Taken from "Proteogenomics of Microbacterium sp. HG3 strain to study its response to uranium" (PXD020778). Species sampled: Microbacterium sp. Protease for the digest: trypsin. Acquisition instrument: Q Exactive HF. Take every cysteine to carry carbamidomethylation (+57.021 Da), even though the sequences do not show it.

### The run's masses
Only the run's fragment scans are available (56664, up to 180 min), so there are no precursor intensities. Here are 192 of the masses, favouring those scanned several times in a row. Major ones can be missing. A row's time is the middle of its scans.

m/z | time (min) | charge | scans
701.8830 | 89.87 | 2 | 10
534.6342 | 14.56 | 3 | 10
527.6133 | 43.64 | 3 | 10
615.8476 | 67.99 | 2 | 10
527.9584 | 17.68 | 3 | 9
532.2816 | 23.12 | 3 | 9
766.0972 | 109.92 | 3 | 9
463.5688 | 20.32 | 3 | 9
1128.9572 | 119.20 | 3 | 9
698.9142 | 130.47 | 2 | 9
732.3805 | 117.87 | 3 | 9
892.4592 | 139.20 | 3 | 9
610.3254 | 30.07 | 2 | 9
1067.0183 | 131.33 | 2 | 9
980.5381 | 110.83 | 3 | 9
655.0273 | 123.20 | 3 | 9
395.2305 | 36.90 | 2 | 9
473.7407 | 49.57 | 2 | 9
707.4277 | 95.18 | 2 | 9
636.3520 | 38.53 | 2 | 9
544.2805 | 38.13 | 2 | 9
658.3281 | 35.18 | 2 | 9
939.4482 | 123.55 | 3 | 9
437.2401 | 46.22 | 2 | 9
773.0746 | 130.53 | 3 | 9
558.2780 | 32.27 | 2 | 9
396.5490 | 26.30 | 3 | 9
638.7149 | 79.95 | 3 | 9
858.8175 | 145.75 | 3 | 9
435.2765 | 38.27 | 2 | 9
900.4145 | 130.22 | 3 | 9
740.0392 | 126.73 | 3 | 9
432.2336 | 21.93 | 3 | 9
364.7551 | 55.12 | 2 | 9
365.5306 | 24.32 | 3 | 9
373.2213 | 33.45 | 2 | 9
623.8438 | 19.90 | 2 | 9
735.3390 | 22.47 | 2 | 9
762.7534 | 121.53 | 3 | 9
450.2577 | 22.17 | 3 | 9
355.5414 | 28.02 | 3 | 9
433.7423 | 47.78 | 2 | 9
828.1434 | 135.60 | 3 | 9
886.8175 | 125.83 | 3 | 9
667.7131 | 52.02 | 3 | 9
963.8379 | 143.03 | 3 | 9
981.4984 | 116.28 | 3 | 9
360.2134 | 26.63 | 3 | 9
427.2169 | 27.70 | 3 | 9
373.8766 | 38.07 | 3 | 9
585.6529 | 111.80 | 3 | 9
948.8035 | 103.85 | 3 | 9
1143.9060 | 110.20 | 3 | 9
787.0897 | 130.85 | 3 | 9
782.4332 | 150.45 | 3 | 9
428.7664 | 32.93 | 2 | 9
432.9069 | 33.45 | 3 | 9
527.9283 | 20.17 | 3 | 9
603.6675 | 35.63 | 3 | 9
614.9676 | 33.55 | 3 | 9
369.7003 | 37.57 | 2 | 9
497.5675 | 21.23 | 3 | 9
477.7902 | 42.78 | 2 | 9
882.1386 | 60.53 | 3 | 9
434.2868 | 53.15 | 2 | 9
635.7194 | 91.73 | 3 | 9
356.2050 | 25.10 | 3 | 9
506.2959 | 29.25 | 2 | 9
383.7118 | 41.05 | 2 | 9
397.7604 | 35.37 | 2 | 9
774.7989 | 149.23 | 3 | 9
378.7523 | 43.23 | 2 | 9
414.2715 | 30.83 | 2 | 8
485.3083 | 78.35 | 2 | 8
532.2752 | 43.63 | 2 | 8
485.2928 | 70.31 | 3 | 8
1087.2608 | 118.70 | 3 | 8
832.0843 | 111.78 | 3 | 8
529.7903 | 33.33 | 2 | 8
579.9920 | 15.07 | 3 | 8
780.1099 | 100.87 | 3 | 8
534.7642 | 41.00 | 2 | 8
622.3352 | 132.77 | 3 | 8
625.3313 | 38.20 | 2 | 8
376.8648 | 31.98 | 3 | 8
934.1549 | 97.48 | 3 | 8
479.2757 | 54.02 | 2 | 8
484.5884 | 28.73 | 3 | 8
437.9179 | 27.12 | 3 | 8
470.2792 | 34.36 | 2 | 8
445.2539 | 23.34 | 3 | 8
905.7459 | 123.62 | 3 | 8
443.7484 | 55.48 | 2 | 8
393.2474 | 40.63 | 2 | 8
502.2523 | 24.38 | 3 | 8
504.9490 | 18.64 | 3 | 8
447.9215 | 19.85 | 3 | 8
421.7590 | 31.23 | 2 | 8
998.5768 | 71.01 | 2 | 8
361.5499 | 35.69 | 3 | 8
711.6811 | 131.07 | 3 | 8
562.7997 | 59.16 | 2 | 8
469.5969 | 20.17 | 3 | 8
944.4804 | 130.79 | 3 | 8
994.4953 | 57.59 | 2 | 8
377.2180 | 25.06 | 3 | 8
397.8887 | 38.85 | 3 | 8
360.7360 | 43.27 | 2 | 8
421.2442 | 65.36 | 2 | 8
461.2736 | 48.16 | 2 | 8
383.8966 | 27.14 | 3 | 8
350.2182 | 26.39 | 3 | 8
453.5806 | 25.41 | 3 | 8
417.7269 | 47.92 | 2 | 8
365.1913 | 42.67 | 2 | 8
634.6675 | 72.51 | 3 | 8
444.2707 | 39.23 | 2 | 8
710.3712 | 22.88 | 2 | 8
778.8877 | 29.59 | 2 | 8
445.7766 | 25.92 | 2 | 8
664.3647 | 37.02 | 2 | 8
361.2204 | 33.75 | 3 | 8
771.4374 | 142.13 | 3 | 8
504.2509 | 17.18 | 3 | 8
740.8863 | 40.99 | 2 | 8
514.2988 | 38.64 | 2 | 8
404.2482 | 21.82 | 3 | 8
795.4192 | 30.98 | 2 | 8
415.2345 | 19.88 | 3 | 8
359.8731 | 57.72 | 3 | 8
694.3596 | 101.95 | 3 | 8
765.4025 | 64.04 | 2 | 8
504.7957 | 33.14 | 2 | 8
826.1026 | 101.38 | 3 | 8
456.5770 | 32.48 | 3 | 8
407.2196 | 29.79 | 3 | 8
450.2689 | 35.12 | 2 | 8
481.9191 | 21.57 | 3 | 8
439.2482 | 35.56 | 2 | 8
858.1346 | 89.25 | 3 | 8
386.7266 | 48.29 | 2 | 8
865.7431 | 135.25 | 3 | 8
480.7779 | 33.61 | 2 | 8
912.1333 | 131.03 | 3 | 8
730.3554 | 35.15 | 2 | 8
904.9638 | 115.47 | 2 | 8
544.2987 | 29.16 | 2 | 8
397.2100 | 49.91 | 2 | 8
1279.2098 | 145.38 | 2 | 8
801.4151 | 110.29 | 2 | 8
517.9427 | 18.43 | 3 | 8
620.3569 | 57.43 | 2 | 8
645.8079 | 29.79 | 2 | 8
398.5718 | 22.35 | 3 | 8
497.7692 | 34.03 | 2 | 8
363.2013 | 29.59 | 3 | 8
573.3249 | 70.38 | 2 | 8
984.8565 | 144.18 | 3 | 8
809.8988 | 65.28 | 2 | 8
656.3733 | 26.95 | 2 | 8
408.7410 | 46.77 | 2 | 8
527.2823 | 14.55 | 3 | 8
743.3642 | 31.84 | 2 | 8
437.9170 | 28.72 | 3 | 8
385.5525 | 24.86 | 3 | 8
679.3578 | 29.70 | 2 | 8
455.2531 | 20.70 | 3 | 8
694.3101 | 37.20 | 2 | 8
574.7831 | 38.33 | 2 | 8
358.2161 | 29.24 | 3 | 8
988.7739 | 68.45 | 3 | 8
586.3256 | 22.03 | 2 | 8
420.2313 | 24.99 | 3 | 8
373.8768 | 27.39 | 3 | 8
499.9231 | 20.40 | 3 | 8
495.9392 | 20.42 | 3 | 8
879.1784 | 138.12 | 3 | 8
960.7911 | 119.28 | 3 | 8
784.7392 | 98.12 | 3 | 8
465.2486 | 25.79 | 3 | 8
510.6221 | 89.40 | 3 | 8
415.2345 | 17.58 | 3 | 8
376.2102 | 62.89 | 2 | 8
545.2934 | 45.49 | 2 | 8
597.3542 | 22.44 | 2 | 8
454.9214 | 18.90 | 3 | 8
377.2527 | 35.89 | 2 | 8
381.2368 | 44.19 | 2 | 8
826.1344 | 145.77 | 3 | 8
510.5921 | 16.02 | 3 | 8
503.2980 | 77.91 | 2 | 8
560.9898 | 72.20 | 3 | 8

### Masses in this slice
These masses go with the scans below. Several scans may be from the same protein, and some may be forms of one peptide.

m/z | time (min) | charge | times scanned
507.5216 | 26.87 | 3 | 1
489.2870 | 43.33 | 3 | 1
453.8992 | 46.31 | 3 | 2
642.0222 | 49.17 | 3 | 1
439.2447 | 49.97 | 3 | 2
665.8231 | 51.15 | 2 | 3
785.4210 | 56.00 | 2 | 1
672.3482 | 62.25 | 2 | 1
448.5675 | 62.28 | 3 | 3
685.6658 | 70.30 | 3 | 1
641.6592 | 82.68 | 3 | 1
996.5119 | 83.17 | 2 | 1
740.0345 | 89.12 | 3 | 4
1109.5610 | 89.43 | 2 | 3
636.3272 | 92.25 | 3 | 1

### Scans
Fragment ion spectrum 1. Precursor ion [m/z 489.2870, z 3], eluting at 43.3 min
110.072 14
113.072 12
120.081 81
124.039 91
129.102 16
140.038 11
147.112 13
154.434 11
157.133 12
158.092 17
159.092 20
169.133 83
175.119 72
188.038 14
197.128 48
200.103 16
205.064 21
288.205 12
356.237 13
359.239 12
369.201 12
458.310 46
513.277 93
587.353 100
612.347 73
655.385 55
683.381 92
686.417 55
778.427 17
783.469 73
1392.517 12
Rank 1: RQVEVAPVEVALR (0.99)
Ion assignments: 175.119 [y1 +R], 288.205 [y2 +L], 359.239 [y3 +A], 458.310 [y4 +V], 587.353 [y5 +E], 686.417 [y6 +V], 783.469 [y7 +P], 655.385 [y12++], 513.277 [b4], 612.347 [b5 +V], 683.381 [b6 +A], 158.092 [y1-NH3], 356.237 [a3], 169.133 [internal PV-CO], 197.128 [internal PV]

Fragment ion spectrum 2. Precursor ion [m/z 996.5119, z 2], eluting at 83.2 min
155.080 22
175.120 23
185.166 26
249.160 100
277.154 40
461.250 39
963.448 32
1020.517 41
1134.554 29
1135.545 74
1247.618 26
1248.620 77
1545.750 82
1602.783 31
Rank 1: YILGPAELDGTAITDASAGR as its M+1 isotope (0.90)
Protein: Protein translocase subunit SecD (secD, A0ACD4BAY9, Microbacterium maritypicum)
Ion assignments: 175.120 [y1 +R], 461.250 [y5], 1134.554 [y12], 1247.618 [y13 +L], 277.154 [b2 +YI], 249.160 [a2], 1248.620 [y13 isotope]

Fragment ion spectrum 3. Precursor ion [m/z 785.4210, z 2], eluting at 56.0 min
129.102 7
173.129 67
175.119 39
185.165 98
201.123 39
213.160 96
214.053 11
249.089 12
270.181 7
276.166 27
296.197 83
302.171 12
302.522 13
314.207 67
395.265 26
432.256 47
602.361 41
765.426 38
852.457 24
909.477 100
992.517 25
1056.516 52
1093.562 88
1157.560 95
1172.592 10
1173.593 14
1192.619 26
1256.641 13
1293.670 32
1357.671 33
Rank 1: LVTVTM(+15.99)GSYGIGVTR (0.99)
Protein: Proline--tRNA ligase (NMQ05_10590, A0ACD4B1R3, Microbacterium maritypicum)
Ion assignments: 175.119 [y1 +R], 276.166 [y2 +T], 432.256 [y4 +GV], 602.361 [y6 +GI], 765.426 [y7 +Y], 852.457 [y8 +S], 909.477 [y9 +G], 1056.516 [y10 +M(+15.99)], 1157.560 [y11 +T], 1256.641 [y12 +V], 1357.671 [y13 +T], 213.160 [b2 +LV], 314.207 [b3 +T], 992.517 [y10-CH4SO], 1093.562 [y11-CH4SO], 296.197 [b3-H2O], 395.265 [b4-H2O], 185.165 [a2], 173.129 [internal VT-CO], 201.123 [internal VT], 249.089 [internal TM(+15.99)], 270.181 [internal IGV], 302.171 [internal TVT]

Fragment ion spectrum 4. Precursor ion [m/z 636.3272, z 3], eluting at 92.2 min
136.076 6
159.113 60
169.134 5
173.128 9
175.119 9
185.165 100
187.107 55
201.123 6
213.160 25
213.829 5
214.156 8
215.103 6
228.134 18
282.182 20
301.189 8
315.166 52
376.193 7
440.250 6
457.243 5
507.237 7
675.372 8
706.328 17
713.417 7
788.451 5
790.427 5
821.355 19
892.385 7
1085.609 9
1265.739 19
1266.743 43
Rank 1: LGLEYVIVQADAGAMGGSR (0.90)
Protein: Proline--tRNA ligase (NMQ05_10590, A0ACD4B1R3, Microbacterium maritypicum)
Ion assignments: 175.119 [y1 +R], 376.193 [y4 +GGS], 507.237 [y5 +M], 706.328 [y8 +AGA], 821.355 [y9 +D], 892.385 [y10 +A], 675.372 [b6], 788.451 [b7 +I], 136.076 [immonium Y]

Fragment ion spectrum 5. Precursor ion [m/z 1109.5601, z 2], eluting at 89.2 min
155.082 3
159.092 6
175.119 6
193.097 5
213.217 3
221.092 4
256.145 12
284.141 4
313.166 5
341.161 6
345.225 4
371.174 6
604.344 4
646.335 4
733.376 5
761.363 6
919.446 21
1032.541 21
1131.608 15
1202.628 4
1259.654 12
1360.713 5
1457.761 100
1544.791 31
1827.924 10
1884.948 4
Rank 1: GYIGPWSPTGAVLGEESATGIR (0.99)
Protein: Proline--tRNA ligase (NMQ05_10590, A0ACD4B1R3, Microbacterium maritypicum)
Ion assignments: 175.119 [y1 +R], 345.225 [y3 +GI], 604.344 [y6 +SAT], 733.376 [y7 +E], 919.446 [y9 +GE], 1032.541 [y10 +L], 1131.608 [y11 +V], 1202.628 [y12 +A], 1259.654 [y13 +G], 1360.713 [y14 +T], 1457.761 [y15 +P], 1544.791 [y16 +S], 1827.924 [y18 +PW], 1884.948 [y19 +G], 221.092 [b2 +GY], 761.363 [b7], 193.097 [a2], 155.082 [internal GP], 256.145 [internal PW-CO], 284.141 [internal PW], 341.161 [internal GPW], 371.174 [internal PWS], 159.092 [immonium W]

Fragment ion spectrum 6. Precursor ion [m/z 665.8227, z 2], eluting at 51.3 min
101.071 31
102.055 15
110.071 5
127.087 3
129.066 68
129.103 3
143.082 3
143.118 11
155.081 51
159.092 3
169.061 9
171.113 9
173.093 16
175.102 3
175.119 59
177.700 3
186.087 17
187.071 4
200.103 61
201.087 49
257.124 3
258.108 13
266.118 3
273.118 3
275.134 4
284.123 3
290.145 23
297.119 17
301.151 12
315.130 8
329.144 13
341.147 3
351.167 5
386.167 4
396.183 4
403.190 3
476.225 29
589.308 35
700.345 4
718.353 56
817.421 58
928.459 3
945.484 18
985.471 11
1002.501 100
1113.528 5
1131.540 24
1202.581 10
Rank 1: GAAEGQVELWDR (0.99)
Protein: Proline--tRNA ligase (NMQ05_10590, A0ACD4B1R3, Microbacterium maritypicum)
Ion assignments: 175.119 [y1 +R], 290.145 [y2 +D], 476.225 [y3 +W], 589.308 [y4 +L], 718.353 [y5 +E], 817.421 [y6 +V], 945.484 [y7 +Q], 1002.501 [y8 +G], 1131.540 [y9 +E], 1202.581 [y10 +A], 129.066 [b2 +GA], 200.103 [b3 +A], 329.144 [b4 +E], 386.167 [b5 +G], 273.118 [y2-NH3], 700.345 [y5-H2O], 928.459 [y7-NH3], 985.471 [y8-NH3], 1113.528 [y9-H2O], 101.071 [a2], 301.151 [a4], 143.082 [internal AA], 169.061 [internal EG-H2O], 173.093 [internal AE-CO], 186.087 [internal GQ], 187.071 [internal EG], 201.087 [internal AE], 258.108 [internal AEG], 297.119 [internal EGQ-H2O], 315.130 [internal EGQ], 102.055 [immonium E], 159.092 [immonium W]

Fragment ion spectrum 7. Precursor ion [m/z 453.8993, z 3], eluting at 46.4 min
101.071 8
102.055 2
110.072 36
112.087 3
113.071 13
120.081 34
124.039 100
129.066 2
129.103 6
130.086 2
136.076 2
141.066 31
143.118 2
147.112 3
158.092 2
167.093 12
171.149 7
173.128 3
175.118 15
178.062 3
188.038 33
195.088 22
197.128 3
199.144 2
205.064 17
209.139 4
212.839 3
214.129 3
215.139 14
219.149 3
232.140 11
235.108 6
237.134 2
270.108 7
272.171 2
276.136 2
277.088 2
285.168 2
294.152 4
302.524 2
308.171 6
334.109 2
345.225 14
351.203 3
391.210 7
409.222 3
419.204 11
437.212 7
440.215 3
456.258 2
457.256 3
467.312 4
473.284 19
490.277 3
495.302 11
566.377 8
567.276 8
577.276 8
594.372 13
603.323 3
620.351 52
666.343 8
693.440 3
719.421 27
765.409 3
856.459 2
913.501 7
Rank 1: GM(+15.99)EIGHVFQLGR (0.99)
Protein: Proline--tRNA ligase (NMQ05_10590, A0ACD4B1R3, Microbacterium maritypicum)
Ion assignments: 175.118 [y1 +R], 232.140 [y2 +G], 345.225 [y3 +L], 473.284 [y4 +Q], 620.351 [y5 +F], 719.421 [y6 +V], 913.501 [y8 +GH], 457.256 [y8++], 205.064 [b2 +GM(+15.99)], 334.109 [b3 +E], 158.092 [y1-NH3], 214.129 [y2-H2O], 456.258 [y4-NH3], 603.323 [y5-NH3], 141.066 [b2-CH4SO], 270.108 [b3-CH4SO], 440.215 [b5-CH4SO], 577.276 [b6-CH4SO], 308.171 [internal IGH], 437.212 [internal EIGH], 101.071 [immonium Q], 102.055 [immonium E], 110.072 [immonium H], 112.087 [immonium R-NH3], 120.081 [immonium F]

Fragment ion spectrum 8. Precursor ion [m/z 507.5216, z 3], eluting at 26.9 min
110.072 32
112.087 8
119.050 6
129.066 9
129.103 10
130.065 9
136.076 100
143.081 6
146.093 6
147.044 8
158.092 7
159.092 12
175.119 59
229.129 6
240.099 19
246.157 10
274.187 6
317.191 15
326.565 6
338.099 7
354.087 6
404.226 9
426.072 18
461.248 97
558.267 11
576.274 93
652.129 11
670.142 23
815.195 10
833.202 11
Rank 1: none found

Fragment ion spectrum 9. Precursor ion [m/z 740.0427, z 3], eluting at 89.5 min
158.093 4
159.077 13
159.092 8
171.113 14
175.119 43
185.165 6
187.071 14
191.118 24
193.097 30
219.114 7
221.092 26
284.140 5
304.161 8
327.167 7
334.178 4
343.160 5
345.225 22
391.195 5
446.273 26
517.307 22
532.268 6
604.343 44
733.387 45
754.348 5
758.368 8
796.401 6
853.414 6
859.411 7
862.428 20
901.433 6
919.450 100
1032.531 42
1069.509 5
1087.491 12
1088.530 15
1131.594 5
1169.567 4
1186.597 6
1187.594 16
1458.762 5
Same neutral mass as scan 5, at another charge and at about the same time. Recurring here: scan 5's b2, y1, y3, y6, y7, y9, y10 and y11.
Rank 1: GYIGPWSPTGAVLGEESATGIR (0.99)
Protein: Proline--tRNA ligase (NMQ05_10590, A0ACD4B1R3, Microbacterium maritypicum)
Ion assignments: 175.119 [y1 +R], 345.225 [y3 +GI], 446.273 [y4 +T], 517.307 [y5 +A], 604.343 [y6 +S], 733.387 [y7 +E], 862.428 [y8 +E], 919.450 [y9 +G], 1032.531 [y10 +L], 1131.594 [y11 +V], 221.092 [b2 +GY], 334.178 [b3 +I], 391.195 [b4 +G], 1186.597 [b12], 158.093 [y1-NH3], 901.433 [y9-H2O], 1069.509 [b11-H2O], 193.097 [a2], 159.077 [internal TG], 171.113 [internal IG], 187.071 [internal GE], 284.140 [internal PW], 327.167 [internal PTGA], 343.160 [internal SPTG], 159.092 [immonium W]

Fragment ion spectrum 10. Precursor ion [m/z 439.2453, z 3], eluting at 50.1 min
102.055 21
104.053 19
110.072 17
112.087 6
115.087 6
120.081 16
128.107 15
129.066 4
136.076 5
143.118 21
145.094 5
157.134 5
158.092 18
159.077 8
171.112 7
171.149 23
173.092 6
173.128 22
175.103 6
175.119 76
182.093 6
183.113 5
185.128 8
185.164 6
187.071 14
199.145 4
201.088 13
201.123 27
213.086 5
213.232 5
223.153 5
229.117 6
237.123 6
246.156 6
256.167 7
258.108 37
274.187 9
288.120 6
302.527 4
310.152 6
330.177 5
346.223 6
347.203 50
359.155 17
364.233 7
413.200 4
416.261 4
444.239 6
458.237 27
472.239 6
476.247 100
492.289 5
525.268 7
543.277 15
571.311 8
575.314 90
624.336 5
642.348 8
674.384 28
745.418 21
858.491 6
Rank 1: VTGEALAVVETAR (0.99)
Ion assignments: 175.119 [y1 +R], 246.156 [y2 +A], 347.203 [y3 +T], 476.247 [y4 +E], 575.314 [y5 +V], 674.384 [y6 +V], 745.418 [y7 +A], 201.123 [b2 +VT], 571.311 [b6], 642.348 [b7 +A], 158.092 [y1-NH3], 330.177 [y3-NH3], 458.237 [y4-H2O], 183.113 [b2-H2O], 624.336 [b7-H2O], 173.128 [a2], 143.118 [internal AV-CO], 157.134 [internal AL-CO], 159.077 [internal TG], 171.112 [internal AV], 171.149 [internal VV-CO], 173.092 [internal TA], 185.128 [internal AL], 187.071 [internal GE], 199.145 [internal VV], 201.088 [internal EA], 229.117 [internal VE], 256.167 [internal ALA], 258.108 [internal GEA], 288.120 [internal TGE], 359.155 [internal TGEA], 102.055 [immonium E], 112.087 [immonium R-NH3]

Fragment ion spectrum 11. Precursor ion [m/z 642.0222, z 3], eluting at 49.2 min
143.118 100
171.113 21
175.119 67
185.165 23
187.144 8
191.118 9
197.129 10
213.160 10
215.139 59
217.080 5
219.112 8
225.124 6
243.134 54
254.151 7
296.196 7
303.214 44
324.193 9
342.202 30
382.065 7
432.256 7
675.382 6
Rank 1: ELVIVGIPGDREVDEKR (0.90)
Protein: Proline--tRNA ligase (NMQ05_10590, A0ACD4B1R3, Microbacterium maritypicum)
Ion assignments: 175.119 [y1 +R], 303.214 [y2 +K], 432.256 [y3 +E], 243.134 [b2 +EL], 342.202 [b3 +V], 225.124 [b2-H2O], 324.193 [b3-H2O], 215.139 [a2], 143.118 [internal GI-CO], 171.113 [internal GI], 185.165 [internal LV-CO], 213.160 [internal LV]

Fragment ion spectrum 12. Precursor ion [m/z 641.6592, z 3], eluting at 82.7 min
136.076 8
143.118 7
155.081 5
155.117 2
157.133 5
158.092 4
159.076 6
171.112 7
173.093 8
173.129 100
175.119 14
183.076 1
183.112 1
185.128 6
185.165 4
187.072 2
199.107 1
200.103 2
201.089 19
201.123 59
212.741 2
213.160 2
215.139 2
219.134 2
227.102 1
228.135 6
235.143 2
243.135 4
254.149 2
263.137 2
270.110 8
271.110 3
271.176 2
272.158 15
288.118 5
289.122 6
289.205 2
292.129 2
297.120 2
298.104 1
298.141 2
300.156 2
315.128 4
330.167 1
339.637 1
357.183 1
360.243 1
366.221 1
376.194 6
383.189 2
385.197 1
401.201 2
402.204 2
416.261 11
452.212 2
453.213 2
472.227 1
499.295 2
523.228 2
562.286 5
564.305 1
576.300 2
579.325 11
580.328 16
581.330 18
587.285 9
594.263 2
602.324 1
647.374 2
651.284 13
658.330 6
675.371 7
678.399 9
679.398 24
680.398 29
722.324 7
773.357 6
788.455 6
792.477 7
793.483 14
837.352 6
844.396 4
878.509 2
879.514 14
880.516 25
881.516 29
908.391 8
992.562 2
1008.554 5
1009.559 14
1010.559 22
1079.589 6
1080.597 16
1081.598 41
Compared with scan 4, this peptide measures about 16.00 Da heavier. Shared peaks include that scan's b6, b7, y1 and y4. Moved by the same mass: scan 4's y5 to 523.228, y8 to 722.324, y9 to 837.352, y10 to 908.391.
Rank 1: LGLEYVIVQADAGAM(+15.99)GGSR (0.90)
Protein: Proline--tRNA ligase (NMQ05_10590, A0ACD4B1R3, Microbacterium maritypicum)
Ion assignments: 175.119 [y1 +R], 376.194 [y4 +GGS], 523.228 [y5 +M(+15.99)], 594.263 [y6 +A], 651.284 [y7 +G], 722.324 [y8 +A], 837.352 [y9 +D], 908.391 [y10 +A], 171.112 [b2 +LG], 576.300 [b5 +LEY], 675.371 [b6 +V], 788.455 [b7 +I], 158.092 [y1-NH3], 289.122 [y6-NH3++], 587.285 [y7-CH4SO], 658.330 [y8-CH4SO], 773.357 [y9-CH4SO], 143.118 [a2], 647.374 [a6], 136.076 [immonium Y]

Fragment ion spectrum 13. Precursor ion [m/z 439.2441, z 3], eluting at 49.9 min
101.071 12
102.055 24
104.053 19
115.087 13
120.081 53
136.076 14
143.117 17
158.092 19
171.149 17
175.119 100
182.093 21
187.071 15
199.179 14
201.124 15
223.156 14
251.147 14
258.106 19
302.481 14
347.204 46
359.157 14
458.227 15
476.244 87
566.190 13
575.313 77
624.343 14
Same precursor as scan 10 and at about the same time. Recurring here: scan 10's b2, y1, y3, y4 and y5.
Rank 1: VTGEALAVVETAR (0.99)
Ion assignments: 175.119 [y1 +R], 347.204 [y3 +TA], 476.244 [y4 +E], 575.313 [y5 +V], 201.124 [b2 +VT], 458.227 [b5 +GEA], 158.092 [y1-NH3], 624.343 [b7-H2O], 187.071 [internal GE], 359.157 [internal TGEA], 102.055 [immonium E]

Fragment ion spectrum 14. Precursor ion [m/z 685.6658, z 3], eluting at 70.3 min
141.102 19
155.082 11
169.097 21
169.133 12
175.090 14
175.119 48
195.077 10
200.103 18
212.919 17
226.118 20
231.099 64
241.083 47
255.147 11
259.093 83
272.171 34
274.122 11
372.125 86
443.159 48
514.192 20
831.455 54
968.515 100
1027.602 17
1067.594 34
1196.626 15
Rank 1: EEMAAAGAQEVHFPALMPR (0.90)
Protein: Proline--tRNA ligase (NMQ05_10590, A0ACD4B1R3, Microbacterium maritypicum)
Ion assignments: 175.119 [y1 +R], 272.171 [y2 +P], 831.455 [y7], 968.515 [y8 +H], 1196.626 [y10 +EV], 259.093 [b2 +EE], 255.147 [y2-NH3], 241.083 [b2-H2O], 372.125 [b3-H2O], 443.159 [b4-H2O], 514.192 [b5-H2O], 231.099 [a2], 141.102 [internal PA-CO], 169.097 [internal PA], 200.103 [internal AQ], 274.122 [internal MAA]

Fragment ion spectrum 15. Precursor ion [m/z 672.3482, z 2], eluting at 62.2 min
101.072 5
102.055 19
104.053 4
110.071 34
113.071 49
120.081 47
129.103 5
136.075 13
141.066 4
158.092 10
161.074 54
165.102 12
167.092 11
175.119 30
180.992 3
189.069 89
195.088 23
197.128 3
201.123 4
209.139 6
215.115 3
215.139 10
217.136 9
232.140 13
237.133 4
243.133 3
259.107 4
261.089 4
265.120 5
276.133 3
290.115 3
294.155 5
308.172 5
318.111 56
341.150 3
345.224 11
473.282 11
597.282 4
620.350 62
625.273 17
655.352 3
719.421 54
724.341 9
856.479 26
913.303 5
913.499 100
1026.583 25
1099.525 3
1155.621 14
Against scan 7, the neutral mass is about 15.99 Da lighter. The peaks in common include scan 7's y1, y2, y3, y4, y5, y6 and y8. Shifted by that mass: that scan's b2 to 189.069, b3 to 318.111.
Rank 1: GMEIGHVFQLGR (0.99)
Protein: Proline--tRNA ligase (NMQ05_10590, A0ACD4B1R3, Microbacterium maritypicum)
Ion assignments: 175.119 [y1 +R], 232.140 [y2 +G], 345.224 [y3 +L], 473.282 [y4 +Q], 620.350 [y5 +F], 719.421 [y6 +V], 856.479 [y7 +H], 913.499 [y8 +G], 1026.583 [y9 +I], 1155.621 [y10 +E], 189.069 [b2 +GM], 318.111 [b3 +E], 625.273 [b6 +IGH], 724.341 [b7 +V], 158.092 [y1-NH3], 215.115 [y2-NH3], 161.074 [a2], 290.115 [a3], 597.282 [a6], 167.092 [internal GH-CO], 195.088 [internal GH], 209.139 [internal HV-CO], 215.139 [internal EI-CO], 237.133 [internal HV], 243.133 [internal EI], 261.089 [internal ME], 276.133 [internal FQ], 294.155 [internal GHV], 308.172 [internal IGH], 101.072 [immonium Q], 102.055 [immonium E], 104.053 [immonium M], 110.071 [immonium H], 120.081 [immonium F]

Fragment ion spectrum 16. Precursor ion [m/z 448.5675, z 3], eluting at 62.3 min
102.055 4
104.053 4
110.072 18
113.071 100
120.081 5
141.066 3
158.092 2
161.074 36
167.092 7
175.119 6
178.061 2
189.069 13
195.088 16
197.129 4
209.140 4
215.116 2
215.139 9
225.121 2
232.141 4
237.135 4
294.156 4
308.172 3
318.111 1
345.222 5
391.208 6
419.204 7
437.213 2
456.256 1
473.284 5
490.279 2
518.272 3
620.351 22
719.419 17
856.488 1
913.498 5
Same neutral mass as scan 15, at another charge and at about the same time. Recurring here: that scan's y1, y2, y3, y4, y5, y6, y7 and y8.
Rank 1: GMEIGHVFQLGR (0.99)
Protein: Proline--tRNA ligase (NMQ05_10590, A0ACD4B1R3, Microbacterium maritypicum)
Ion assignments: 175.119 [y1 +R], 232.141 [y2 +G], 345.222 [y3 +L], 473.284 [y4 +Q], 620.351 [y5 +F], 719.419 [y6 +V], 856.488 [y7 +H], 913.498 [y8 +G], 189.069 [b2 +GM], 318.111 [b3 +E], 158.092 [y1-NH3], 215.116 [y2-NH3], 456.256 [y4-NH3], 161.074 [a2], 167.092 [internal GH-CO], 195.088 [internal GH], 209.140 [internal HV-CO], 237.135 [internal HV], 294.156 [internal GHV], 308.172 [internal IGH], 437.213 [internal EIGH], 102.055 [immonium E], 104.053 [immonium M], 110.072 [immonium H], 120.081 [immonium F]

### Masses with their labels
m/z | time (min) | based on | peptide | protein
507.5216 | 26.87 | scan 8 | not assigned | -
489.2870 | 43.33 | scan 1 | RQVEVAPVEVALR | -
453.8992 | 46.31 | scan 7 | GM(+15.99)EIGHVFQLGR | Proline--tRNA ligase (A0ACD4B1R3)
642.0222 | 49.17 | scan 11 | ELVIVGIPGDREVDEKR | Proline--tRNA ligase (A0ACD4B1R3)
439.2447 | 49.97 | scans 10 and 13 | VTGEALAVVETAR | -
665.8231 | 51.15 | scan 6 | GAAEGQVELWDR | Proline--tRNA ligase (A0ACD4B1R3)
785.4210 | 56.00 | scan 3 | LVTVTM(+15.99)GSYGIGVTR | Proline--tRNA ligase (A0ACD4B1R3)
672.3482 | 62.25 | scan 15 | GMEIGHVFQLGR | Proline--tRNA ligase (A0ACD4B1R3)
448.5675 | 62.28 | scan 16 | GMEIGHVFQLGR | Proline--tRNA ligase (A0ACD4B1R3)
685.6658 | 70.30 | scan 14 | EEMAAAGAQEVHFPALMPR | Proline--tRNA ligase (A0ACD4B1R3)
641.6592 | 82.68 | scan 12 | LGLEYVIVQADAGAM(+15.99)GGSR | Proline--tRNA ligase (A0ACD4B1R3)
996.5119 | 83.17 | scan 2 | YILGPAELDGTAITDASAGR as its M+1 isotope | secD
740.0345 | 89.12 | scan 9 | GYIGPWSPTGAVLGEESATGIR | Proline--tRNA ligase (A0ACD4B1R3)
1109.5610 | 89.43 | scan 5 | GYIGPWSPTGAVLGEESATGIR | Proline--tRNA ligase (A0ACD4B1R3)
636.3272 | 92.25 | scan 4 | LGLEYVIVQADAGAMGGSR | Proline--tRNA ligase (A0ACD4B1R3)

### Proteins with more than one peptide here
- Scans 3, 4, 5, 6, 7, 9, 11, 12, 14, 15 and 16: 7 peptides of Proline--tRNA ligase (NMQ05_10590, A0ACD4B1R3, Microbacterium maritypicum). These scans cover residues 61-79, 190-208, 300-316, 343-364, 426-437, 454-468 and 554-565 of its 585 residues.